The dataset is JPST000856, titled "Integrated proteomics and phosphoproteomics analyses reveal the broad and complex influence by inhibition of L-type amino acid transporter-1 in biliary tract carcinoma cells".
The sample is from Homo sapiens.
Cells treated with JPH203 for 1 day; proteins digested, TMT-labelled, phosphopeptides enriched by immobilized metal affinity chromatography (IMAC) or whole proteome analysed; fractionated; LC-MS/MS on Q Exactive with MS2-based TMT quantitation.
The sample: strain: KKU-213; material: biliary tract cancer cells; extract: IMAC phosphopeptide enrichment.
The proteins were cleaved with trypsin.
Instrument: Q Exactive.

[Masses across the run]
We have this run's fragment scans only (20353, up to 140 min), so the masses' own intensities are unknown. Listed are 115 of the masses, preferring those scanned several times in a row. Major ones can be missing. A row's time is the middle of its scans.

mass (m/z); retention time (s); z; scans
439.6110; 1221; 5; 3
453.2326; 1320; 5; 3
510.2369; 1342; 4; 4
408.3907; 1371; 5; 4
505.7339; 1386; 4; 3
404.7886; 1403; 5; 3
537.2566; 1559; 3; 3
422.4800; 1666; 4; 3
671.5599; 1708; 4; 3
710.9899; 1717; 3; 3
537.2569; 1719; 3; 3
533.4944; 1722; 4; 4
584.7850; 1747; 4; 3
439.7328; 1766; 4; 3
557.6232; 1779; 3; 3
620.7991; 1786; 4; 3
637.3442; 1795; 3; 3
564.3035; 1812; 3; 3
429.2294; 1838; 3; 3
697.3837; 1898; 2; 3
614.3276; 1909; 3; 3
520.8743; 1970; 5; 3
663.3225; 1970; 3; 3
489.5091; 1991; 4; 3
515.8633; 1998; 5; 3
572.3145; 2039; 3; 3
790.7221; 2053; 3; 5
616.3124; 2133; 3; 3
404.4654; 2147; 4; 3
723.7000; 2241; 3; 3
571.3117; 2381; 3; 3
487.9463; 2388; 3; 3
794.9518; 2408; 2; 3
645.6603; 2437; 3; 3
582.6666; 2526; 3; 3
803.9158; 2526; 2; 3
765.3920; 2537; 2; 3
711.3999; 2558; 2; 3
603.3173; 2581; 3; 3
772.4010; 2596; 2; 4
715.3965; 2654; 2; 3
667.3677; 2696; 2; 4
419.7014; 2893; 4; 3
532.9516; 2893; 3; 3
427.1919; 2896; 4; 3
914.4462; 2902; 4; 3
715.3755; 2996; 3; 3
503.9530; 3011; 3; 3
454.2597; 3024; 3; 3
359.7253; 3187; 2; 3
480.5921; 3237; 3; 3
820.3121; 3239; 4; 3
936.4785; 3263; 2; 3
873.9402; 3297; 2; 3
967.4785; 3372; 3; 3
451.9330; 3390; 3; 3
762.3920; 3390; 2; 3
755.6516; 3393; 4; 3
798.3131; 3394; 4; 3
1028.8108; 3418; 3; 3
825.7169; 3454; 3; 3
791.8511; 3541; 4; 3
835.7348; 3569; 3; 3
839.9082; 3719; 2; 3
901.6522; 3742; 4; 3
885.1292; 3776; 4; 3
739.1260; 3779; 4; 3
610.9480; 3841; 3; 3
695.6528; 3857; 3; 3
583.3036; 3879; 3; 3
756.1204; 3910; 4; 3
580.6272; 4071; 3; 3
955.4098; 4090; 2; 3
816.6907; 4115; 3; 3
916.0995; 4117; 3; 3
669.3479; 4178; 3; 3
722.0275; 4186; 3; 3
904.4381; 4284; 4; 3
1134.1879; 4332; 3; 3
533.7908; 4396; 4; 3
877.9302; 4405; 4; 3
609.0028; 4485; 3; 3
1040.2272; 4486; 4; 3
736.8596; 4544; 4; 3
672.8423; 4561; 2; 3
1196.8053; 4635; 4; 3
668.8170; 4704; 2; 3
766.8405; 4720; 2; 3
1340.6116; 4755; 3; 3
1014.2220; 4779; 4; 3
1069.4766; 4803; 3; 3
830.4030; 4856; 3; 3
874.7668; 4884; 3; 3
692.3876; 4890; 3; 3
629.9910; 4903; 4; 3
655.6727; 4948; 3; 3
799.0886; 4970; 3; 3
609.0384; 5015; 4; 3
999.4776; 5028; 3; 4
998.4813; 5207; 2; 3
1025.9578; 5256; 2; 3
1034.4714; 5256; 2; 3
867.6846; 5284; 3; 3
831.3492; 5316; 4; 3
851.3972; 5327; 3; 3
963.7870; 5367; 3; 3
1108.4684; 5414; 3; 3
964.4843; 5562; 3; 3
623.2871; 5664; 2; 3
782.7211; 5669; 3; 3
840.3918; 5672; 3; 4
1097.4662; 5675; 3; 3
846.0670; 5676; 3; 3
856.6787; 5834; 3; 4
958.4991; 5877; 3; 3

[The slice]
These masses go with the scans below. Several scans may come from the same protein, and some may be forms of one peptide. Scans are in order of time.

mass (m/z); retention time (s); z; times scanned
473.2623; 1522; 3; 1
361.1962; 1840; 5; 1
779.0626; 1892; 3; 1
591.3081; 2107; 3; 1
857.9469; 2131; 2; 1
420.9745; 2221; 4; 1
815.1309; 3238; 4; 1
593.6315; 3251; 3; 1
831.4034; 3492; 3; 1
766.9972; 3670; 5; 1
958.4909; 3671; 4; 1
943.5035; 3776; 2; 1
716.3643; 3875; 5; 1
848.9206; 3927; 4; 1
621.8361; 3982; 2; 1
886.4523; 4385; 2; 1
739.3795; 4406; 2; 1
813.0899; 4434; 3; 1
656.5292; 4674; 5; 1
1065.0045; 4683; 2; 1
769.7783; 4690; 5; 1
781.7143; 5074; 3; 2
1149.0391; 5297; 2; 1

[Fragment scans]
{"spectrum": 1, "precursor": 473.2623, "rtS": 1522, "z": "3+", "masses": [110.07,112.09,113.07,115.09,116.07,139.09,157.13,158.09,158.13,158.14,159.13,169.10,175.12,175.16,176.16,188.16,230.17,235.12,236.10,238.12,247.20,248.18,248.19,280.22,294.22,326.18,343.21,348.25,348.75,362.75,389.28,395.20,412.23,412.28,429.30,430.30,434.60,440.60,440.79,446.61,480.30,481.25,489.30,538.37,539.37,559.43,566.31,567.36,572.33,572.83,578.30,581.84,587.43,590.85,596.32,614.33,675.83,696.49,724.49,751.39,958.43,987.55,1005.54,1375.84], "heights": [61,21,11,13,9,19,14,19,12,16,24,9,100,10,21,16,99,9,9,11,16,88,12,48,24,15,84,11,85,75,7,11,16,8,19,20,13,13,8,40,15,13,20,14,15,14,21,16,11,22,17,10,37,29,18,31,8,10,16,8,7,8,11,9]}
Ions assigned:
175.12 → y1 +R
343.21 → y3 +PA
587.43 → b1 +[TMT6plex]-K[TMT6plex]
294.22 → b1 2+
724.49 → b2 +H
362.75 → b2 2+
158.09 → y1-NH3
326.18 → y3-NH3
412.23 → y4-H3PO4
596.32 → y6-H3PO4
489.30 → b5-H3PO4 2+
578.30 → b6-NH3 2+
559.43 → a1
696.49 → a2
440.60 → parent-H3PO4 3+
110.07 → imm(H)
112.09 → imm(R-NH3)
230.17 → tag ion
Best hit: [TMT6plex]-K[TMT6plex]HPSS[Phospho]PAR (90%)
Source protein: Targeting protein for Xklp2 (TPX2, Q9ULW0)

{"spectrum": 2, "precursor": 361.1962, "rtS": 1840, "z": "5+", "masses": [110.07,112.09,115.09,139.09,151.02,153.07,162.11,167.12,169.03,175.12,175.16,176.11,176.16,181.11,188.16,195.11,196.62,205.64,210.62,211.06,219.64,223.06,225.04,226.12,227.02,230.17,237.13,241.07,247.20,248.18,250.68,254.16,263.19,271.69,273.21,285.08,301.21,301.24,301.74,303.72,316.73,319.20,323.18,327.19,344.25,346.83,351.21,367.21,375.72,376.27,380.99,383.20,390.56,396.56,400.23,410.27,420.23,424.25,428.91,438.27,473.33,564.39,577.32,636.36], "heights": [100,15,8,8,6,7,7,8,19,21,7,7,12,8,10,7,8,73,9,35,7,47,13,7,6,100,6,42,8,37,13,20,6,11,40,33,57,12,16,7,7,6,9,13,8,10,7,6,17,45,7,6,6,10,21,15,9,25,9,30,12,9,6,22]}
Ions assigned:
175.12 → y1 +R
400.23 → y3 +PQ
327.19 → y5 2+ +PR
375.72 → y6 2+ +P
424.25 → y7 2+ +P
301.21 → b1 +[TMT6plex]-A
438.27 → b2 +H
219.64 → b2 2+
383.20 → y3-NH3
636.36 → y5-NH3
367.21 → y6-NH3 2+
273.21 → a1
410.27 → a2
351.21 → internal PPR
110.07 → imm(H)
112.09 → imm(R-NH3)
230.17 → tag ion
Best hit: [TMT6plex]-AHPPRS[Phospho]PPPRPQR (99%)
Source protein: Leucine-rich repeat and fibronectin type-III domain-containing protein 4 (LRFN4, Q6PJG9)

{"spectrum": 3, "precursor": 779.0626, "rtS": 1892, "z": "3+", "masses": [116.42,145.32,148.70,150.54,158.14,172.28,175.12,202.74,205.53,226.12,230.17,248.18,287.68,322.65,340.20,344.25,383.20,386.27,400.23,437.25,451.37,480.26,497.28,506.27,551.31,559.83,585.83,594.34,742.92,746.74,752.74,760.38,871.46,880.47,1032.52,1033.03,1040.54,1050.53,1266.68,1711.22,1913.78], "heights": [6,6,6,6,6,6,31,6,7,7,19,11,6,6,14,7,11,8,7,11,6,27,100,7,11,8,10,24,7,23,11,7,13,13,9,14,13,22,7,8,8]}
Ions assigned:
175.12 → y1 +R
400.23 → y3 +PQ
497.28 → y4 +P
1050.53 → y9
386.27 → b1 +[TMT6plex]-R
559.83 → b5 2+
383.20 → y3-NH3
480.26 → y4-NH3
1032.52 → y9-H2O
551.31 → b5-NH3 2+
594.34 → b6-H3PO4 2+
226.12 → internal PQ
230.17 → tag ion
Best hit: [TMT6plex]-RSC[Carbamidomethyl]QK[TMT6plex]S[Phospho]PAQQEPPQR (90%)
Source protein: AF4/FMR2 family member 1 (AFF1, P51825)

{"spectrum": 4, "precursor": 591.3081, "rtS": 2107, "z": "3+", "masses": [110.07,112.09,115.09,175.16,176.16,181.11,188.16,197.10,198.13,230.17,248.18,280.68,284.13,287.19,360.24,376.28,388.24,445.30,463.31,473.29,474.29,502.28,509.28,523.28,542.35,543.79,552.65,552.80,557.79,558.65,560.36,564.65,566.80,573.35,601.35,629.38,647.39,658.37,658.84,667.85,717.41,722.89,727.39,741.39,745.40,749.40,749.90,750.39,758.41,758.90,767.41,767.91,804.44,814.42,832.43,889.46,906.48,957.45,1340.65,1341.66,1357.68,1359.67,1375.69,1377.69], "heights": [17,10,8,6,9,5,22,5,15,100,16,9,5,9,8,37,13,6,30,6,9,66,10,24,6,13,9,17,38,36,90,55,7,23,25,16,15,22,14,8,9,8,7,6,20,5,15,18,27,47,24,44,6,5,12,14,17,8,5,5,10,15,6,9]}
Ions assigned:
376.28 → y1 +K[TMT6plex]
463.31 → y2 +S
560.36 → y3 +P
280.68 → y3 2+
287.19 → b1 +[TMT6plex]-G
388.24 → b2 +T
502.28 → b3 +N
601.35 → b4 +V
658.37 → b5 +G
745.40 → b6 +S
832.43 → b7 +S
889.46 → b8 +G
523.28 → b9 2+ +R
445.30 → y2-H2O
542.35 → y3-H2O
629.38 → y4-H3PO4
727.39 → b6-H2O
814.42 → b7-H2O
557.79 → b10-H3PO4 2+
360.24 → a2
474.29 → a3
573.35 → a4
717.41 → a6
804.44 → a7
558.65 → parent-H3PO4 3+
112.09 → imm(R-NH3)
230.17 → tag ion
Best hit: [TMT6plex]-GTNVGSSGRS[Phospho]PSK[TMT6plex] (99%)
Source protein: Protein transport protein Sec61 subunit beta (SEC61B, P60468)

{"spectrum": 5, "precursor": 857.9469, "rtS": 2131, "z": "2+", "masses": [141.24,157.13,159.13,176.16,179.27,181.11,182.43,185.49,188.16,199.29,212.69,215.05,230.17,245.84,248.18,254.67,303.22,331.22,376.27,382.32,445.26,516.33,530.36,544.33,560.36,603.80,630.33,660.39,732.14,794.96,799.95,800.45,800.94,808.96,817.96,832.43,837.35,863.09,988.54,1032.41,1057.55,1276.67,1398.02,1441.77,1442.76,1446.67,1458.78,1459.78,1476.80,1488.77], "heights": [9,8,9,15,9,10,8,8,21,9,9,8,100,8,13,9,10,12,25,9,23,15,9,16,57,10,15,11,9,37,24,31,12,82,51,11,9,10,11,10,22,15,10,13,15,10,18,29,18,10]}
Compared with scan 4, the neutral mass is about 57.02 Da lighter. Recurring here: scan 4's y1 and y3. Shifted by that mass: that scan's b2 to 331.22 (b1 here), b3 to 445.26 (b2 here), b4 to 544.33 (b3 here), b8 to 832.43 (b7 here).
Ions assigned:
376.27 → y1 +K[TMT6plex]
560.36 → y3 +PS
331.22 → b1 +[TMT6plex]-T
445.26 → b2 +N
544.33 → b3 +V
832.43 → b7
988.54 → b8 +R
1057.55 → b9-H3PO4
303.22 → a1
516.33 → a3
808.96 → parent-H3PO4 2+
230.17 → tag ion
Best hit: [TMT6plex]-TNVGSSGRS[Phospho]PSK[TMT6plex] (99%)
Source protein: Protein transport protein Sec61 subunit beta (SEC61B, P60468)

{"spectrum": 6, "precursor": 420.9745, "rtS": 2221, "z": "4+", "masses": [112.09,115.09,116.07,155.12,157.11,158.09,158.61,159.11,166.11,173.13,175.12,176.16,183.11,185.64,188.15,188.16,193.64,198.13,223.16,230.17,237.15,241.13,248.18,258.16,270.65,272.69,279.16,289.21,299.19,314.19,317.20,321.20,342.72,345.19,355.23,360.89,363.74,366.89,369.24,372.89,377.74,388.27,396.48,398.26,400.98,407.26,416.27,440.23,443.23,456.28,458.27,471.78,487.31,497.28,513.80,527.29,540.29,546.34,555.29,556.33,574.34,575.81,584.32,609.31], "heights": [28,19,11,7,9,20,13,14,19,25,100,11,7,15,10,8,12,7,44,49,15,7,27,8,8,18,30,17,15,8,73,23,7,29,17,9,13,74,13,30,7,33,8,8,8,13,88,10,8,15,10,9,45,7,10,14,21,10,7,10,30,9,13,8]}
Ions assigned:
175.12 → y1 +R
166.11 → y2 2+ +R
279.16 → y4 2+ +PE
317.20 → b1 +[TMT6plex]-S
416.27 → b2 +V
487.31 → b3 +A
574.34 → b4 +S
157.11 → y1-H2O
158.09 → y1-NH3
314.19 → y2-NH3
443.23 → y3-NH3
540.29 → y4-NH3
270.65 → y4-NH3 2+
584.32 → y10-H3PO4 2+
398.26 → b2-H2O
556.33 → b4-H2O
513.80 → b8-H3PO4 2+
289.21 → a1
388.27 → a2
546.34 → a4
396.48 → parent-H3PO4 4+
112.09 → imm(R-NH3)
230.17 → tag ion
Best hit: [TMT6plex]-SVASLNRS[Phospho]PERR (98%)
Source protein: Tyrosine-protein phosphatase non-receptor type 13 (PTPN13, Q12923)

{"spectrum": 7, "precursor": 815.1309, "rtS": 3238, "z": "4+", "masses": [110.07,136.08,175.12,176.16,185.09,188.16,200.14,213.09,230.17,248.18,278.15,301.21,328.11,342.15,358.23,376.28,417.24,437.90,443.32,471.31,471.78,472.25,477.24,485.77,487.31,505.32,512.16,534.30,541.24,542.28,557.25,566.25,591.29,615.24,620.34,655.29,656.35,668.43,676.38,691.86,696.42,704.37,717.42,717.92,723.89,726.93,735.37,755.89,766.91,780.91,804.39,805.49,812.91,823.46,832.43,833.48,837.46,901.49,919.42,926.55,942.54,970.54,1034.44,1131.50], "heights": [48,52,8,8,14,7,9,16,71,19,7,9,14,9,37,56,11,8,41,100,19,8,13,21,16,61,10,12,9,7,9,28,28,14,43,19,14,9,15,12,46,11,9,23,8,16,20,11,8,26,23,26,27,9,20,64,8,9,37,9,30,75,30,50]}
Ions assigned:
376.28 → y1 +K[TMT6plex]
505.32 → y2 +E
620.34 → y3 +D
735.37 → y4 +D
615.24 → y8 2+
301.21 → b1 +[TMT6plex]-A
358.23 → b2 +G
471.31 → b3 +I
696.42 → b5 +PQ
833.48 → b6 +H
417.24 → b6 2+
970.54 → b7 +H
485.77 → b7 2+
534.30 → b8 2+ +P
656.35 → b10 2+ +PM[Oxidation]
437.90 → b10 3+
691.86 → b11 2+ +A
755.89 → b12 2+ +Q
812.91 → b13 2+ +N
542.28 → b13 3+
487.31 → y2-H2O
804.39 → y5-H3PO4
919.42 → y6-H3PO4
1034.44 → y7-H3PO4
1131.50 → y8-H3PO4
566.25 → y8-H3PO4 2+
443.32 → a3
668.43 → a5
805.49 → a6
942.54 → a7
185.09 → internal PD-CO
213.09 → internal PD
328.11 → internal PDD
342.15 → internal PPM[Oxidation]
541.24 → internal PPM[Oxidation]AQ
655.29 → internal PPM[Oxidation]AQN
110.07 → imm(H)
136.08 → imm(Y)
230.17 → tag ion
Best hit: [TMT6plex]-AGIPQHHPPM[Oxidation]AQNLQYPDDS[Phospho]DDEK[TMT6plex] (99%)
Source protein: Nectin-1 (NECTIN1, Q15223)

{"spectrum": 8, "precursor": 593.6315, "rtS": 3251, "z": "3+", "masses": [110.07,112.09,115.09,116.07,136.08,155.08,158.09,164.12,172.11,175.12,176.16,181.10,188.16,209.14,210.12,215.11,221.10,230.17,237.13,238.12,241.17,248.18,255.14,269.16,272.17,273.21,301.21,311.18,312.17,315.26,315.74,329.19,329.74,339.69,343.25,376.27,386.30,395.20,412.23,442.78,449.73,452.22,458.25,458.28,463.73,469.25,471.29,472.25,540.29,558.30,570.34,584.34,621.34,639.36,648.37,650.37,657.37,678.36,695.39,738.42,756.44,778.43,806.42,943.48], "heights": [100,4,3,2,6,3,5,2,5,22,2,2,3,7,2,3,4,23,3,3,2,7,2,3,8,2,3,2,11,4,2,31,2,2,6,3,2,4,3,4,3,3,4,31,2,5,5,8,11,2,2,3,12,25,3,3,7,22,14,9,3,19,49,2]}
Ions assigned:
175.12 → y1 +R
329.19 → y3 +PG
343.25 → b1 +[TMT6plex]-L
458.28 → b2 +D
621.34 → b3 +Y
678.36 → b4 +G
806.42 → b5 +Q
943.48 → b6 +H
472.25 → b6 2+
158.09 → y1-NH3
215.11 → y2-NH3
311.18 → y3-H2O
312.17 → y3-NH3
412.23 → y4-H3PO4
469.25 → y5-H3PO4
540.29 → y6-H3PO4
639.36 → y7-H3PO4
738.42 → y8-H3PO4
463.73 → b6-NH3 2+
315.26 → a1
650.37 → a4
778.43 → a5
155.08 → internal PG
209.14 → internal HV-CO
237.13 → internal HV
110.07 → imm(H)
112.09 → imm(R-NH3)
136.08 → imm(Y)
230.17 → tag ion
Best hit: [TMT6plex]-LDYGQHVVAGT[Phospho]PGR (99%)
Source protein: Eukaryotic initiation factor 4A-III (EIF4A3, P38919)

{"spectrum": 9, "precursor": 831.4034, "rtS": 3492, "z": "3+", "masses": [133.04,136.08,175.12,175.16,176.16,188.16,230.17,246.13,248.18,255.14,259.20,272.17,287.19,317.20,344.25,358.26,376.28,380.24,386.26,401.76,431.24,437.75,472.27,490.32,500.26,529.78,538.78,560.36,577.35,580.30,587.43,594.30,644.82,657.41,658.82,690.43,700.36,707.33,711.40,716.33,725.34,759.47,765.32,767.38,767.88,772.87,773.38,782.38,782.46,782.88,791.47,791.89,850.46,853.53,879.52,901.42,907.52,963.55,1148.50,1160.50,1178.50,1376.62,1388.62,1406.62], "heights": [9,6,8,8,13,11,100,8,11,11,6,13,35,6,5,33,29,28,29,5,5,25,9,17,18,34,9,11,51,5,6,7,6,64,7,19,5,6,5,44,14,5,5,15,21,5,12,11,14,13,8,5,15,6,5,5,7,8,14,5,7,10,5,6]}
Ions assigned:
376.28 → y1 +K[TMT6plex]
490.32 → y2 +N
577.35 → y3 +S
690.43 → y4 +I
850.46 → y5 +C[Carbamidomethyl]
963.55 → y6 +L
587.43 → b1 +[TMT6plex]-K[TMT6plex]
759.47 → b3 +GD
380.24 → b3 2+
437.75 → b4 2+ +D
765.32 → b9 2+
358.26 → y1-H2O
472.27 → b5-H3PO4 2+
529.78 → b6-H3PO4 2+
594.30 → b7-H3PO4 2+
658.82 → b8-H3PO4 2+
716.33 → b9-H3PO4 2+
772.87 → b10-H3PO4 2+
133.04 → imm(C(cam))
230.17 → tag ion
Best hit: [TMT6plex]-K[TMT6plex]GDDS[Phospho]DEEDLC[Carbamidomethyl]ISNK[TMT6plex] (99%)
Source protein: StAR-related lipid transfer protein 13 (STARD13, Q9Y3M8)

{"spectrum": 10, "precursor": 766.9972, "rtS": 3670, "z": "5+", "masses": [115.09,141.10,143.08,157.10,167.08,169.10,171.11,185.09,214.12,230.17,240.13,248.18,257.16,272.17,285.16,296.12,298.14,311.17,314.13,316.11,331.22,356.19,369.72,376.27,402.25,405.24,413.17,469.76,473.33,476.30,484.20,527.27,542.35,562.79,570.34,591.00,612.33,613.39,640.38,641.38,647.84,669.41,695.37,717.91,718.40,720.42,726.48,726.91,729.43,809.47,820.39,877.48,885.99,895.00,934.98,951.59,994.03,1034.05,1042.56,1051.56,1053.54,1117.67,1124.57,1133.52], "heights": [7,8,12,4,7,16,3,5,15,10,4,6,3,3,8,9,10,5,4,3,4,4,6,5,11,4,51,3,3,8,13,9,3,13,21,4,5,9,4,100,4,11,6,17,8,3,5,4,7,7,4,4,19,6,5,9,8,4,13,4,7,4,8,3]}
Ions assigned:
272.17 → y2 +PR
726.48 → y4 +PK[TMT6plex]
951.59 → y6 +PQ
476.30 → y6 2+
934.98 → y14 2+
331.22 → b1 +[TMT6plex]-T
402.25 → b2 +A
570.34 → b4 +PA
641.38 → b5 +A
809.47 → b7 +PA
1053.54 → b9 +ED
1124.57 → b10 +A
1117.67 → y8-H3PO4
729.43 → y11-H3PO4 2+
885.99 → y14-H3PO4 2+
994.03 → y16-H3PO4 2+
1042.56 → y17-H3PO4 2+
720.42 → b6-H2O
542.35 → a4
613.39 → a5
115.09 → internal AA-CO
141.10 → internal AP-CO
143.08 → internal AA
157.10 → internal PS-CO
167.08 → internal PS-H2O
169.10 → internal AP
171.11 → internal AV
185.09 → internal PS
214.12 → internal AAA
240.13 → internal APA
285.16 → internal AAAA
296.12 → internal PSE-H2O
298.14 → internal PAE
311.17 → internal APAA
314.13 → internal PSE
316.11 → internal AED
413.17 → internal PAED
484.20 → internal PAEDA
230.17 → tag ion
Best hit: [TMT6plex]-TAPAAPAEDAVAAAAAAPSEPSEPSRPS[Phospho]PQPK[TMT6plex]PR (80%) or [TMT6plex]-TAPAAPAEDAVAAAAAAPSEPSEPS[Phospho]RPSPQPK[TMT6plex]PR (5%)
Too few site-determining ions to place the modification firmly.
Source protein: Pleckstrin homology-like domain family A member 2 (PHLDA2, Q53GA4)

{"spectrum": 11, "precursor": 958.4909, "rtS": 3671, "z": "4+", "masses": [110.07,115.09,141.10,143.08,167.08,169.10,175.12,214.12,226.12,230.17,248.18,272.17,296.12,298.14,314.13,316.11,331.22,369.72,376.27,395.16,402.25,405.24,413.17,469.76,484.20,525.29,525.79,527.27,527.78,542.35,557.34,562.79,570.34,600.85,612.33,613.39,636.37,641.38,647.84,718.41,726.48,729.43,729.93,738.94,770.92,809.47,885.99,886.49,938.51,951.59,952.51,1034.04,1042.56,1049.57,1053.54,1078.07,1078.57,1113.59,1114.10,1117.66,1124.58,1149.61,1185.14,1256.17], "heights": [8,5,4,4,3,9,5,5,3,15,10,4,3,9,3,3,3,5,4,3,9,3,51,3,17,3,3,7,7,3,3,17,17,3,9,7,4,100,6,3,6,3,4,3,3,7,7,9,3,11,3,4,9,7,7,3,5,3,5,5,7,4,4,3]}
Ions assigned:
175.12 → y1 +R
272.17 → y2 +P
726.48 → y4 +PK[TMT6plex]
951.59 → y6 +PQ
331.22 → b1 +[TMT6plex]-T
402.25 → b2 +A
570.34 → b4 +PA
641.38 → b5 +A
809.47 → b7 +PA
938.51 → b8 +E
1053.54 → b9 +D
1124.58 → b10 +A
1117.66 → y8-H3PO4
729.43 → y11-H3PO4 2+
885.99 → y14-H3PO4 2+
1042.56 → y17-H3PO4 2+
1078.07 → y18-H3PO4 2+
1113.59 → y19-H3PO4 2+
542.35 → a4
613.39 → a5
115.09 → internal AA-CO
141.10 → internal AP-CO
143.08 → internal AA
169.10 → internal AP
214.12 → internal AAA
226.12 → internal PQ
296.12 → internal PSE-H2O
298.14 → internal PAE
314.13 → internal PSE
316.11 → internal AED
413.17 → internal PAED
484.20 → internal PAEDA
230.17 → tag ion
729.93 → y11-H3PO4 2+ isotope
886.49 → y14-H3PO4 2+ isotope
1078.57 → y18-H3PO4 2+ isotope
1114.10 → y19-H3PO4 2+ isotope
Best hit: [TMT6plex]-TAPAAPAEDAVAAAAAAPSEPSEPSRPS[Phospho]PQPK[TMT6plex]PR (95%)
Source protein: Pleckstrin homology-like domain family A member 2 (PHLDA2, Q53GA4)

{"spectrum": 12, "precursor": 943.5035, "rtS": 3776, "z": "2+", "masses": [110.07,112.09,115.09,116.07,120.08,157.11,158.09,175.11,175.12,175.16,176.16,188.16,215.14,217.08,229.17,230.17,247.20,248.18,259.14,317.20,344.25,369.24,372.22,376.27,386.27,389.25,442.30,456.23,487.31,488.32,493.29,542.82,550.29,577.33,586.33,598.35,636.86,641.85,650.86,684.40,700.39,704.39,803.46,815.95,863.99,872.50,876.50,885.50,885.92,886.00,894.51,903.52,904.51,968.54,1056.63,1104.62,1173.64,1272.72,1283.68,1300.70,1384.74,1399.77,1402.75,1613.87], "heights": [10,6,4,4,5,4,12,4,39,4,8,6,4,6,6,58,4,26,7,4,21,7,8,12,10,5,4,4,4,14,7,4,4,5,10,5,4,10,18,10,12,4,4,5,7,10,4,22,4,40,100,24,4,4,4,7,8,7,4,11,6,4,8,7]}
Ions assigned:
175.12 → y1 +R
389.25 → y3 +LT
488.32 → y4 +V
704.39 → y6 +SE
803.46 → y7 +V
904.51 → y8 +T
1104.62 → y10 +SL
386.27 → b1 +[TMT6plex]-R
487.31 → b2 +T
157.11 → y1-H2O
158.09 → y1-NH3
259.14 → y2-NH3
372.22 → y3-NH3
1173.64 → y11-H3PO4
1402.75 → y13-H3PO4
598.35 → b3-NH3
684.40 → b4-H3PO4
493.29 → b7-H3PO4 2+
542.82 → b8-H3PO4 2+
586.33 → b9-H3PO4 2+
1300.70 → b10-H3PO4
650.86 → b10-H3PO4 2+
1399.77 → b11-H3PO4
700.39 → b11-H3PO4 2+
894.51 → parent-H3PO4 2+
215.14 → internal LT
217.08 → internal SE
112.09 → imm(R-NH3)
230.17 → tag ion
Best hit: [TMT6plex]-RTQS[Phospho]SLTVSEVLTR (95%)
Source protein: Leucine zipper protein 1 (LUZP1, Q86V48)

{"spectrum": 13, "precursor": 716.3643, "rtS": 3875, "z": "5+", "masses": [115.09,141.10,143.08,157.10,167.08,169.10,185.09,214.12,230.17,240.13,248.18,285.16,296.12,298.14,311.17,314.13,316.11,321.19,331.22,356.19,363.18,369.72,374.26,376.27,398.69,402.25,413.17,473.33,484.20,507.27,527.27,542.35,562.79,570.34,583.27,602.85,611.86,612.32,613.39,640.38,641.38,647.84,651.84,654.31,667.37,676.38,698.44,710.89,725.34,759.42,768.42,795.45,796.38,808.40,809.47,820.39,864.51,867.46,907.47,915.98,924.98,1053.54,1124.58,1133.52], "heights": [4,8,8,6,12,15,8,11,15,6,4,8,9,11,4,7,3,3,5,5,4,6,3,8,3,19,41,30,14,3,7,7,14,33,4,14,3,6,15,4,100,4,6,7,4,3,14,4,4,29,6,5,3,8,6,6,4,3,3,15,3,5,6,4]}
Against scan 11, this peptide measures about 253.15 Da lighter. Shared peaks include scan 11's b1, b2, b4, b5, b7, b9 and b10. Moved by the same mass: that scan's y4 to 473.33 (y2 here), y6 to 698.44 (y4 here).
Ions assigned:
376.27 → y1 +K[TMT6plex]
473.33 → y2 +P
698.44 → y4 +PQ
651.84 → y9 2+
808.40 → y12 2+ +PSE
331.22 → b1 +[TMT6plex]-T
402.25 → b2 +A
570.34 → b4 +PA
641.38 → b5 +A
809.47 → b7 +PA
1053.54 → b9 +ED
1124.58 → b10 +A
864.51 → y6-H3PO4
602.85 → y9-H3PO4 2+
667.37 → y10-H3PO4 2+
710.89 → y11-H3PO4 2+
759.42 → y12-H3PO4 2+
867.46 → y14-H3PO4 2+
915.98 → y15-H3PO4 2+
374.26 → a2
542.35 → a4
613.39 → a5
115.09 → internal AA-CO
141.10 → internal AP-CO
143.08 → internal AA
157.10 → internal PS-CO
167.08 → internal PS-H2O
169.10 → internal AP
185.09 → internal PS
214.12 → internal AAA
240.13 → internal APA
285.16 → internal AAAA
296.12 → internal PSE-H2O
298.14 → internal PAE
311.17 → internal APAA
314.13 → internal PSE
316.11 → internal AED
413.17 → internal PAED
484.20 → internal PAEDA
583.27 → internal PAEDAV
230.17 → tag ion
Best hit: [TMT6plex]-TAPAAPAEDAVAAAAAAPSEPSEPSRPS[Phospho]PQPK[TMT6plex] (85%) or [TMT6plex]-TAPAAPAEDAVAAAAAAPSEPSEPS[Phospho]RPSPQPK[TMT6plex] (15%)
Too few site-determining ions to place the modification firmly.
Source protein: Pleckstrin homology-like domain family A member 2 (PHLDA2, Q53GA4)

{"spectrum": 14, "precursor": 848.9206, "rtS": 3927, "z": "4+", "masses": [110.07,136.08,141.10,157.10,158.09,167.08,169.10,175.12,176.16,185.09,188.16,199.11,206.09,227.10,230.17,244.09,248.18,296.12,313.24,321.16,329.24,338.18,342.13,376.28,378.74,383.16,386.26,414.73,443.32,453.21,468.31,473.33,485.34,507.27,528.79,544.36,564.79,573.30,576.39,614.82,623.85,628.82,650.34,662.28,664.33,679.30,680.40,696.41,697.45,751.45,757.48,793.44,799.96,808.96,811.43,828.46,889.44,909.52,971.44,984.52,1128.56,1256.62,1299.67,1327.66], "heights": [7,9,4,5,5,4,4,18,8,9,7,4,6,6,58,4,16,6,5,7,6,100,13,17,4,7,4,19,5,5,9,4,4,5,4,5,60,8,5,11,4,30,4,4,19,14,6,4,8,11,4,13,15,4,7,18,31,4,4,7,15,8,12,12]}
Ions assigned:
175.12 → y1 +R
338.18 → y2 +Y
453.21 → y3 +D
679.30 → y5 +PE
889.44 → y7 +PL
623.85 → y8 2+ +K[TMT6plex]
680.40 → y9 2+ +L
793.44 → y11 2+ +PE
329.24 → b1 +[TMT6plex]-V
485.34 → b2 +R
828.46 → b5 +PMD
414.73 → b5 2+
507.27 → b7 2+ +GQ
1128.56 → b8 +D
564.79 → b8 2+
1256.62 → b9 +Q
628.82 → b9 2+
1327.66 → b10 +A
664.33 → b10 2+
158.09 → y1-NH3
321.16 → y2-NH3
662.28 → y5-NH3
984.52 → y15-H3PO4 2+
468.31 → b2-NH3
696.41 → b4-NH3
811.43 → b5-NH3
1299.67 → a10
141.10 → internal AP-CO
157.10 → internal PS-CO
167.08 → internal PS-H2O
169.10 → internal AP
185.09 → internal PS
199.11 → internal PE-CO
227.10 → internal PE
244.09 → internal QD
342.13 → internal PED
697.45 → internal PELK[TMT6plex]
136.08 → imm(Y)
230.17 → tag ion
Best hit: [TMT6plex]-VRPMDGQDQAPSES[Phospho]PELK[TMT6plex]PLPEDYR (80%) or [TMT6plex]-VRPMDGQDQAPS[Phospho]ESPELK[TMT6plex]PLPEDYR (20%)
Too few site-determining ions to place the modification firmly.
Source protein: AF4/FMR2 family member 1 (AFF1, P51825)

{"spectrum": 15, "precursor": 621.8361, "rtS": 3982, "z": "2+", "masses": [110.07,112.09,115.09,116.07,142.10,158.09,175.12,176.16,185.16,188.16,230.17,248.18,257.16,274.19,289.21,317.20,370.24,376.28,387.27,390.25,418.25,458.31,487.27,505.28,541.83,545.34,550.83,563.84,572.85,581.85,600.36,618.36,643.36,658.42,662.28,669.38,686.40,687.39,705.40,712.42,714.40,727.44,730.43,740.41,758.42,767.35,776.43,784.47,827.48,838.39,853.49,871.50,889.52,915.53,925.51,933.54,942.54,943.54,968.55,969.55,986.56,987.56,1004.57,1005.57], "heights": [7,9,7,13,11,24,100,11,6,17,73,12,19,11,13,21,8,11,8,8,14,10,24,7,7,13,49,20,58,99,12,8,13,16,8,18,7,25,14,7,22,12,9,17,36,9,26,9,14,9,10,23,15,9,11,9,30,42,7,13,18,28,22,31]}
Ions assigned:
175.12 → y1 +R
274.19 → y2 +V
387.27 → y3 +L
458.31 → y4 +A
545.34 → y5 +S
658.42 → y6 +L
317.20 → b1 +[TMT6plex]-S
418.25 → b2 +T
158.09 → y1-NH3
257.16 → y2-NH3
370.24 → y3-NH3
727.44 → y7-H3PO4
487.27 → b3-H3PO4
600.36 → b4-H3PO4
687.39 → b5-H3PO4
767.35 → b5-H2O
758.42 → b6-H3PO4
838.39 → b6-H2O
871.50 → b7-H3PO4
289.21 → a1
390.25 → a2
572.85 → parent-H3PO4 2+
112.09 → imm(R-NH3)
230.17 → tag ion
Best hit: [TMT6plex]-STS[Phospho]LSALVR (98%)
Source protein: DENN domain-containing protein 4C (DENND4C, Q5VZ89)

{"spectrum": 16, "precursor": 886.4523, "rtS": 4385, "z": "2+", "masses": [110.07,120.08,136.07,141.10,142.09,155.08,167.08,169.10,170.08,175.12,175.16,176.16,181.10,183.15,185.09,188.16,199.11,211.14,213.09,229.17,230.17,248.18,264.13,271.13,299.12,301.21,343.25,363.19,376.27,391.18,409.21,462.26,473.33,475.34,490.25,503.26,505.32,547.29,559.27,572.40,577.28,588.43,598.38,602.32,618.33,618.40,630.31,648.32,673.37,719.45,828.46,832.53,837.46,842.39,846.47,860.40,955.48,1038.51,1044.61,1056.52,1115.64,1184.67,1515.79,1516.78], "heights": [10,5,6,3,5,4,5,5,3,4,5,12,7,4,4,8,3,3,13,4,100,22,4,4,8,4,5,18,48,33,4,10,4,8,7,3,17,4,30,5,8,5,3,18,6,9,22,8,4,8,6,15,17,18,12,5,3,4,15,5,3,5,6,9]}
Ions assigned:
376.27 → y1 +K[TMT6plex]
505.32 → y2 +E
618.40 → y3 +I
719.45 → y4 +T
832.53 → y5 +L
1044.61 → y7 +PD
1115.64 → y8 +A
1184.67 → y9-H3PO4
230.17 → tag ion
Best hit: [TMT6plex]-C[Carbamidomethyl]VS[Phospho]APDLTIEK[TMT6plex] selected as M+1 (99%)
Source protein: E3 ubiquitin-protein ligase RNF169 (RNF169, Q8NCN4)

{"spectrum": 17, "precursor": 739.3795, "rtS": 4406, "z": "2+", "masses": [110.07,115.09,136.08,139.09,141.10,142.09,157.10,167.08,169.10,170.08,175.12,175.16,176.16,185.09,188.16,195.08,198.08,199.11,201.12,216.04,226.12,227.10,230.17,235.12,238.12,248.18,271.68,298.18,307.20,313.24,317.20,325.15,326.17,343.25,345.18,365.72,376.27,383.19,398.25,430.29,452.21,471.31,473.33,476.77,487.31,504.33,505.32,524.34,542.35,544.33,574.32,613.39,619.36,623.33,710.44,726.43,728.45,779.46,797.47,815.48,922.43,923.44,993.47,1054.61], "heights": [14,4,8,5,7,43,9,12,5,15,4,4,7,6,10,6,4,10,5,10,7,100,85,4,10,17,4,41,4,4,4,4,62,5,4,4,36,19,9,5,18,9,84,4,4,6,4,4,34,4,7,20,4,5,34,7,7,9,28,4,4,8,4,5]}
Ions assigned:
376.27 → y1 +K[TMT6plex]
473.33 → y2 +P
343.25 → b1 +[TMT6plex]-L
430.29 → b2 +S
542.35 → y3-H3PO4
230.17 → tag ion
Best hit: [TMT6plex]-LSIQS[Phospho]S[Phospho]PK[TMT6plex] (95%)
Source protein: Coagulation factor XIII A chain (F13A1, P00488)

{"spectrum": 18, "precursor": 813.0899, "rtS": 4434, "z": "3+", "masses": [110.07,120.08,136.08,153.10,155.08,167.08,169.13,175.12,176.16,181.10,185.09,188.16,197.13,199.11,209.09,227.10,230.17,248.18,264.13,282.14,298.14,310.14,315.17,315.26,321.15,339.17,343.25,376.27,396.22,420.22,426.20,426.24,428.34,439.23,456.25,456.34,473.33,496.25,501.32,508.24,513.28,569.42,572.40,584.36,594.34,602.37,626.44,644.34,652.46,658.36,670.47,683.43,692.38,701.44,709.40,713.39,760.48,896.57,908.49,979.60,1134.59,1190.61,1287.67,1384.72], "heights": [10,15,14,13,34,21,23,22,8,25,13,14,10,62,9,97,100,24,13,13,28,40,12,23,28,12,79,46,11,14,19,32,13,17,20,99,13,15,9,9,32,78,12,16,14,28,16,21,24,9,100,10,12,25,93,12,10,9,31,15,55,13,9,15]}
Ions assigned:
175.12 → y1 +R
456.25 → y4 +PPS
513.28 → y5 +G
709.40 → y7 +PV
908.49 → y9 +AQ
1134.59 → y11 +PE
343.25 → b1 +[TMT6plex]-L
456.34 → b2 +I
569.42 → b3 +I
670.47 → b4 +T
896.57 → b6 +PE
439.23 → y4-NH3
496.25 → y5-NH3
594.34 → y6-H2O
692.38 → y7-NH3
652.46 → b4-H2O
979.60 → b7-H3PO4
315.26 → a1
428.34 → a2
155.08 → internal GP
167.08 → internal PS-H2O
169.13 → internal PV-CO
181.10 → internal TP-H2O
185.09 → internal PS
197.13 → internal PV
199.11 → internal TP
209.09 → internal PE-H2O
227.10 → internal PE
264.13 → internal PPS-H2O
282.14 → internal PPS
298.14 → internal PEA
339.17 → internal GPPS
396.22 → internal AQPV
426.20 → internal PEAQ
230.17 → tag ion
Best hit: [TMT6plex]-LIITPET[Phospho]PEPEAQPVGPPSR (99%)
Source protein: Inositol-trisphosphate 3-kinase C (ITPKC, Q96DU7)

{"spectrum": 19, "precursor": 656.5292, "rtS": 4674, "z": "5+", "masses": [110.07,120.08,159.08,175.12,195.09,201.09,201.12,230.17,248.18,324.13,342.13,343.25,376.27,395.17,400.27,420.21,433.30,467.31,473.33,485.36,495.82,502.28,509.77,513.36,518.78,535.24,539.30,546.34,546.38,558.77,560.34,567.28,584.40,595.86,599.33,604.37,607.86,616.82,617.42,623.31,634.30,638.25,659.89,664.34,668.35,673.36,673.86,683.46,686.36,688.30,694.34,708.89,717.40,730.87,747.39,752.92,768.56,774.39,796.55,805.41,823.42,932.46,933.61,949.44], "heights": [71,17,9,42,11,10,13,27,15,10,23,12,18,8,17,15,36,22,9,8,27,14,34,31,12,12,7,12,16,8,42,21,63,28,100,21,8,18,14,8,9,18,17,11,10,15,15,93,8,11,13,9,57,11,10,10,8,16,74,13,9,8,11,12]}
Ions assigned:
175.12 → y1 +R
502.28 → y4 +PMV
599.33 → y5 +P
343.25 → b1 +[TMT6plex]-L
400.27 → b2 +G
513.36 → b3 +I
584.40 → b4 +A
683.46 → b5 +V
796.55 → b6 +I
933.61 → b7 +H
467.31 → b7 2+
495.82 → b8 2+ +G
560.34 → b9 2+ +E
595.86 → b10 2+ +A
659.89 → b11 2+ +Q
717.40 → b12 2+ +D
752.92 → b13 2+ +A
668.35 → y6-H3PO4
805.41 → y7-H3PO4
509.77 → y9-H3PO4 2+
567.28 → y10-H3PO4 2+
616.82 → y11-H3PO4 2+
673.36 → y12-H3PO4 2+
730.87 → y13-H3PO4 2+
774.39 → y14-H3PO4 2+
708.89 → b12-NH3 2+
485.36 → a3
768.56 → a6
195.09 → internal HG
201.09 → internal EA
324.13 → internal HGE
395.17 → internal HGEA
110.07 → imm(H)
230.17 → tag ion
673.86 → y12-H3PO4 2+ isotope
Best hit: [TMT6plex]-LGIAVIHGEAQDAESDLVDGRHS[Phospho]PPMVR (99%)
Source protein: Phosphoribosyl pyrophosphate synthase-associated protein 2 (PRPSAP2, O60256)

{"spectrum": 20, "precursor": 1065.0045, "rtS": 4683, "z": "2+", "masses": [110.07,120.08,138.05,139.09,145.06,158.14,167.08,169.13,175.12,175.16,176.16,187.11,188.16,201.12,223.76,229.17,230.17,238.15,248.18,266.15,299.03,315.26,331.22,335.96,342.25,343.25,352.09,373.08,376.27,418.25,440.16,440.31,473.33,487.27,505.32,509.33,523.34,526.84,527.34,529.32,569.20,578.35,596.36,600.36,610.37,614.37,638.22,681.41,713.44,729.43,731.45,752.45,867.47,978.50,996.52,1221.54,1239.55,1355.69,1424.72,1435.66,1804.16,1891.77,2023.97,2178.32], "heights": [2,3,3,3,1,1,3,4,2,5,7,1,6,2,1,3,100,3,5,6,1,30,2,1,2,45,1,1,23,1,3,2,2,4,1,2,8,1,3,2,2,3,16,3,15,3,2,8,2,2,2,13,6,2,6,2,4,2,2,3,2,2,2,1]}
Ions assigned:
376.27 → y1 +K[TMT6plex]
523.34 → y2 +F
610.37 → y3 +S
681.41 → y4 +A
752.45 → y5 +A
867.47 → y6 +D
996.52 → y7 +E
1239.55 → y8 +Y[Phospho]
1435.66 → y10 +PV
343.25 → b1 +[TMT6plex]-L
440.31 → b2 +P
527.34 → b3 +S
978.50 → y7-H2O
1221.54 → y8-H2O
509.33 → b3-H2O
596.36 → b4-H3PO4
315.26 → a1
352.09 → internal PSS[Phospho]
373.08 → internal Y[Phospho]E
440.16 → internal PVY[Phospho]
569.20 → internal PVY[Phospho]E
120.08 → imm(F)
230.17 → tag ion
Best hit: [TMT6plex]-LPSS[Phospho]PVY[Phospho]EDAASFK[TMT6plex] (98%)
Source protein: Src substrate cortactin (CTTN, Q14247)

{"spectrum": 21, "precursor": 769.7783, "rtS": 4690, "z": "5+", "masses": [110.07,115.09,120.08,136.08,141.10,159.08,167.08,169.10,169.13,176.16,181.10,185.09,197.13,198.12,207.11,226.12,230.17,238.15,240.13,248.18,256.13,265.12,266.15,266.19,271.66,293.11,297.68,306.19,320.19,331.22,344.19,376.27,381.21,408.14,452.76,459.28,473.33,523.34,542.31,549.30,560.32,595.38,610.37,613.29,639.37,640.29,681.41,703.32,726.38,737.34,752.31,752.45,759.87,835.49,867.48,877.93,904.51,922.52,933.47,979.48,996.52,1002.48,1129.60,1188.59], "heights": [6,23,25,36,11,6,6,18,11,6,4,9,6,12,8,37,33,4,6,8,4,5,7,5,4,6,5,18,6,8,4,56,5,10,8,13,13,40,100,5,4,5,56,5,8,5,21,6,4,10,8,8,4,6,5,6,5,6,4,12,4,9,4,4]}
Compared with scan 20, this peptide measures about 1715.86 Da heavier. Shared peaks include that scan's y1, y2, y3, y4, y5, y6 and y7.
Ions assigned:
376.27 → y1 +K[TMT6plex]
523.34 → y2 +F
610.37 → y3 +S
681.41 → y4 +A
752.45 → y5 +A
867.48 → y6 +D
996.52 → y7 +E
331.22 → b1 +[TMT6plex]-T
459.28 → b2 +Q
640.29 → b3 +T[Phospho]
737.34 → b4 +P
933.47 → b6 +PV
1188.59 → b9 +SPA
979.48 → y7-NH3
542.31 → b3-H3PO4
639.37 → b4-H3PO4
835.49 → b6-H3PO4
922.52 → b7-H3PO4
1002.48 → b7-H2O
141.10 → internal PA-CO
159.08 → internal AS
167.08 → internal SP-H2O
169.10 → internal PA
169.13 → internal PV-CO
185.09 → internal SP
197.13 → internal PV
198.12 → internal PQ-CO
226.12 → internal PQ
256.13 → internal SPA
265.12 → internal YE-CO
266.15 → internal PAP
293.11 → internal YE
381.21 → internal PPVS
408.14 → internal YED
549.30 → internal PPVSPA
613.29 → internal PTEER
726.38 → internal PTEERL
120.08 → imm(F)
136.08 → imm(Y)
230.17 → tag ion
Best hit: [TMT6plex]-TQT[Phospho]PPVSPAPQPTEERLPSS[Phospho]PVYEDAASFK[TMT6plex] (55%) or [TMT6plex]-TQT[Phospho]PPVSPAPQPTEERLPS[Phospho]SPVYEDAASFK[TMT6plex] (10%) or [TMT6plex]-TQT[Phospho]PPVSPAPQPTEERLPSSPVY[Phospho]EDAASFK[TMT6plex] (10%) or [TMT6plex]-TQT[Phospho]PPVSPAPQPT[Phospho]EERLPSSPVYEDAASFK[TMT6plex] (10%)
Too few site-determining ions to place the modification firmly.
Source protein: Src substrate cortactin (CTTN, Q14247)

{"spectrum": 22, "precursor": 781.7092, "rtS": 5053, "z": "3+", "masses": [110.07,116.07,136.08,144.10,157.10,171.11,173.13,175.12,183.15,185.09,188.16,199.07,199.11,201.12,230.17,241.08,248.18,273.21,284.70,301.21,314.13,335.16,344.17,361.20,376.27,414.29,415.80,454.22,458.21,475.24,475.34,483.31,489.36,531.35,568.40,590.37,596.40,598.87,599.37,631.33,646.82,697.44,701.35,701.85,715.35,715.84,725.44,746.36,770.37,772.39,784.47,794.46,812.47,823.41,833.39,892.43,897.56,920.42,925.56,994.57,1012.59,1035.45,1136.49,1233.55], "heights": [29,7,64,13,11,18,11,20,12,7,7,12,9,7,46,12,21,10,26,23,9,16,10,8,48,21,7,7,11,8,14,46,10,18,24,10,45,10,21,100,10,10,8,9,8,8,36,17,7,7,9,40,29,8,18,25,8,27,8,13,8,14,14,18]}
Ions assigned:
175.12 → y1 +R
361.20 → y2 +W
475.24 → y3 +N
631.33 → y5 +GV
746.36 → y6 +N[Deamidated]
833.39 → y7 +S
920.42 → y8 +S
1035.45 → y9 +D
1136.49 → y10 +T
1233.55 → y11 +P
301.21 → b1 +[TMT6plex]-A
414.29 → b2 +L
344.17 → y2-NH3
458.21 → y3-NH3
483.31 → b3-H2O
596.40 → b4-H2O
725.44 → b5-H2O
812.47 → b6-H3PO4
892.43 → b6-H2O
925.56 → b7-H3PO4
1012.59 → b8-H3PO4
273.21 → a1
157.10 → internal GV
171.11 → internal PT-CO
173.13 → internal LS-CO
185.09 → internal SP
199.11 → internal PT
201.12 → internal LS
314.13 → internal PTD
230.17 → tag ion
Best hit: [TMT6plex]-ALSIES[Phospho]LSPTDSSN[Deamidated]GVNWR (90%)
Source protein: StAR-related lipid transfer protein 13 (STARD13, Q9Y3M8)

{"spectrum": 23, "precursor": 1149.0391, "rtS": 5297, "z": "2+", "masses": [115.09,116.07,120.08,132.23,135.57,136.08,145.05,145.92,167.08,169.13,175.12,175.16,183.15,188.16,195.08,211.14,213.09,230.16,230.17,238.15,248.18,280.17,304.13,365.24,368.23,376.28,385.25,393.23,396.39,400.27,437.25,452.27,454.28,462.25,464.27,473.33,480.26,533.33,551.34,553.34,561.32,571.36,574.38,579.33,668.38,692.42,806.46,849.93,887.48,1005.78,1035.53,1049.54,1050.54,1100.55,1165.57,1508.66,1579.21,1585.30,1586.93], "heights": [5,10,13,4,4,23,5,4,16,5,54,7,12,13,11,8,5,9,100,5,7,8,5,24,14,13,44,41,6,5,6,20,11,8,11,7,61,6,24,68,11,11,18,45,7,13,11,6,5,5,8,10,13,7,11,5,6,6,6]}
Ions assigned:
175.12 → y1 +R
385.25 → y3 +PL
393.23 → b1 +[TMT6plex]-Y
480.26 → b2 +S
579.33 → b3 +V
692.42 → b4 +L
806.46 → b5 +N
1035.53 → b7 +ND
368.23 → y3-NH3
454.28 → y4-H3PO4
553.34 → y5-H3PO4
668.38 → y6-H3PO4
1049.54 → y9-H3PO4
462.25 → b2-H2O
561.32 → b3-H2O
365.24 → a1
452.27 → a2
551.34 → a3
183.15 → internal PL-CO
211.14 → internal PL
120.08 → imm(F)
136.08 → imm(Y)
230.17 → tag ion
Best hit: [TMT6plex]-YSVLNNDDYFADVS[Phospho]PLR (99%)
Source protein: Lysine-rich nucleolar protein 1 (KNOP1, Q1ED39)

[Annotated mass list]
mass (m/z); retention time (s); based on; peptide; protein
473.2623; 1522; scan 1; [TMT6plex]-K[TMT6plex]HPSS[Phospho]PAR; TPX2
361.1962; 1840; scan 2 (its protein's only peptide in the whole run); [TMT6plex]-AHPPRS[Phospho]PPPRPQR; LRFN4 (rests on one peptide)
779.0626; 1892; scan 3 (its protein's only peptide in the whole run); [TMT6plex]-RSC[Carbamidomethyl]QK[TMT6plex]S[Phospho]PAQQEPPQR; AFF1 (rests on one peptide)
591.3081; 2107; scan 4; [TMT6plex]-GTNVGSSGRS[Phospho]PSK[TMT6plex]; SEC61B
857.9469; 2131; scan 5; [TMT6plex]-TNVGSSGRS[Phospho]PSK[TMT6plex]; SEC61B
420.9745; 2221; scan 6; [TMT6plex]-SVASLNRS[Phospho]PERR; PTPN13
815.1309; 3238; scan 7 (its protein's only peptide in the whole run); [TMT6plex]-AGIPQHHPPM[Oxidation]AQNLQYPDDS[Phospho]DDEK[TMT6plex]; NECTIN1 (rests on one peptide)
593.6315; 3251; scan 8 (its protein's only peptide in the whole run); [TMT6plex]-LDYGQHVVAGT[Phospho]PGR; EIF4A3 (rests on one peptide)
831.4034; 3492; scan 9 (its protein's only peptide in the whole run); [TMT6plex]-K[TMT6plex]GDDS[Phospho]DEEDLC[Carbamidomethyl]ISNK[TMT6plex]; STARD13 (rests on one peptide)
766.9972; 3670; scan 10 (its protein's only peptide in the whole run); [TMT6plex]-TAPAAPAEDAVAAAAAAPSEPSEPSRPS[Phospho]PQPK[TMT6plex]PR (site uncertain); PHLDA2 (rests on one peptide)
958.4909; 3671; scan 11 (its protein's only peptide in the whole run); [TMT6plex]-TAPAAPAEDAVAAAAAAPSEPSEPSRPS[Phospho]PQPK[TMT6plex]PR; PHLDA2 (rests on one peptide)
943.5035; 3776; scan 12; [TMT6plex]-RTQS[Phospho]SLTVSEVLTR; LUZP1
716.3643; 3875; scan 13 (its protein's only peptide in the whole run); [TMT6plex]-TAPAAPAEDAVAAAAAAPSEPSEPSRPS[Phospho]PQPK[TMT6plex] (site uncertain); PHLDA2 (rests on one peptide)
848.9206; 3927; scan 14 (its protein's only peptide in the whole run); [TMT6plex]-VRPMDGQDQAPSES[Phospho]PELK[TMT6plex]PLPEDYR (site uncertain); AFF1 (rests on one peptide)
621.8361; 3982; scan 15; [TMT6plex]-STS[Phospho]LSALVR; DENND4C
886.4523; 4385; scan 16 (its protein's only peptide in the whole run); [TMT6plex]-C[Carbamidomethyl]VS[Phospho]APDLTIEK[TMT6plex] selected as M+1; RNF169 (rests on one peptide)
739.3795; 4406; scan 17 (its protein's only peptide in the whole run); [TMT6plex]-LSIQS[Phospho]S[Phospho]PK[TMT6plex]; F13A1 (rests on one peptide)
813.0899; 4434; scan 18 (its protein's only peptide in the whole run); [TMT6plex]-LIITPET[Phospho]PEPEAQPVGPPSR; ITPKC (rests on one peptide)
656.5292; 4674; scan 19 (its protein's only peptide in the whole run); [TMT6plex]-LGIAVIHGEAQDAESDLVDGRHS[Phospho]PPMVR; PRPSAP2 (rests on one peptide)
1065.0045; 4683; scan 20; [TMT6plex]-LPSS[Phospho]PVY[Phospho]EDAASFK[TMT6plex]; CTTN
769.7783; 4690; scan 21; [TMT6plex]-TQT[Phospho]PPVSPAPQPTEERLPSS[Phospho]PVYEDAASFK[TMT6plex] (site uncertain); CTTN
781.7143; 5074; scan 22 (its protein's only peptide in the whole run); [TMT6plex]-ALSIES[Phospho]LSPTDSSN[Deamidated]GVNWR; STARD13 (rests on one peptide)
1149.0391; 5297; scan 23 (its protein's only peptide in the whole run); [TMT6plex]-YSVLNNDDYFADVS[Phospho]PLR; KNOP1 (rests on one peptide)

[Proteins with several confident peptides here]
- Scans 3 and 14: 2 peptides of AF4/FMR2 family member 1 (AFF1, P51825). These scans cover residues 294-318 and 583-597 of its 1210 residues.
- Scans 4 and 5: 2 peptides of Protein transport protein Sec61 subunit beta (SEC61B, P60468). These scans cover residues 8-20 of its 96 residues.
- Scans 9 and 22: 2 peptides of StAR-related lipid transfer protein 13 (STARD13, Q9Y3M8). These scans cover residues 129-143 and 409-427 of its 1113 residues.
- Scans 10, 11 and 13: 2 peptides of Pleckstrin homology-like domain family A member 2 (PHLDA2, Q53GA4). These scans cover residues 117-150 of its 152 residues.
- Scans 20 and 21: 2 peptides of Src substrate cortactin (CTTN, Q14247). These scans cover residues 399-428 of its 550 residues.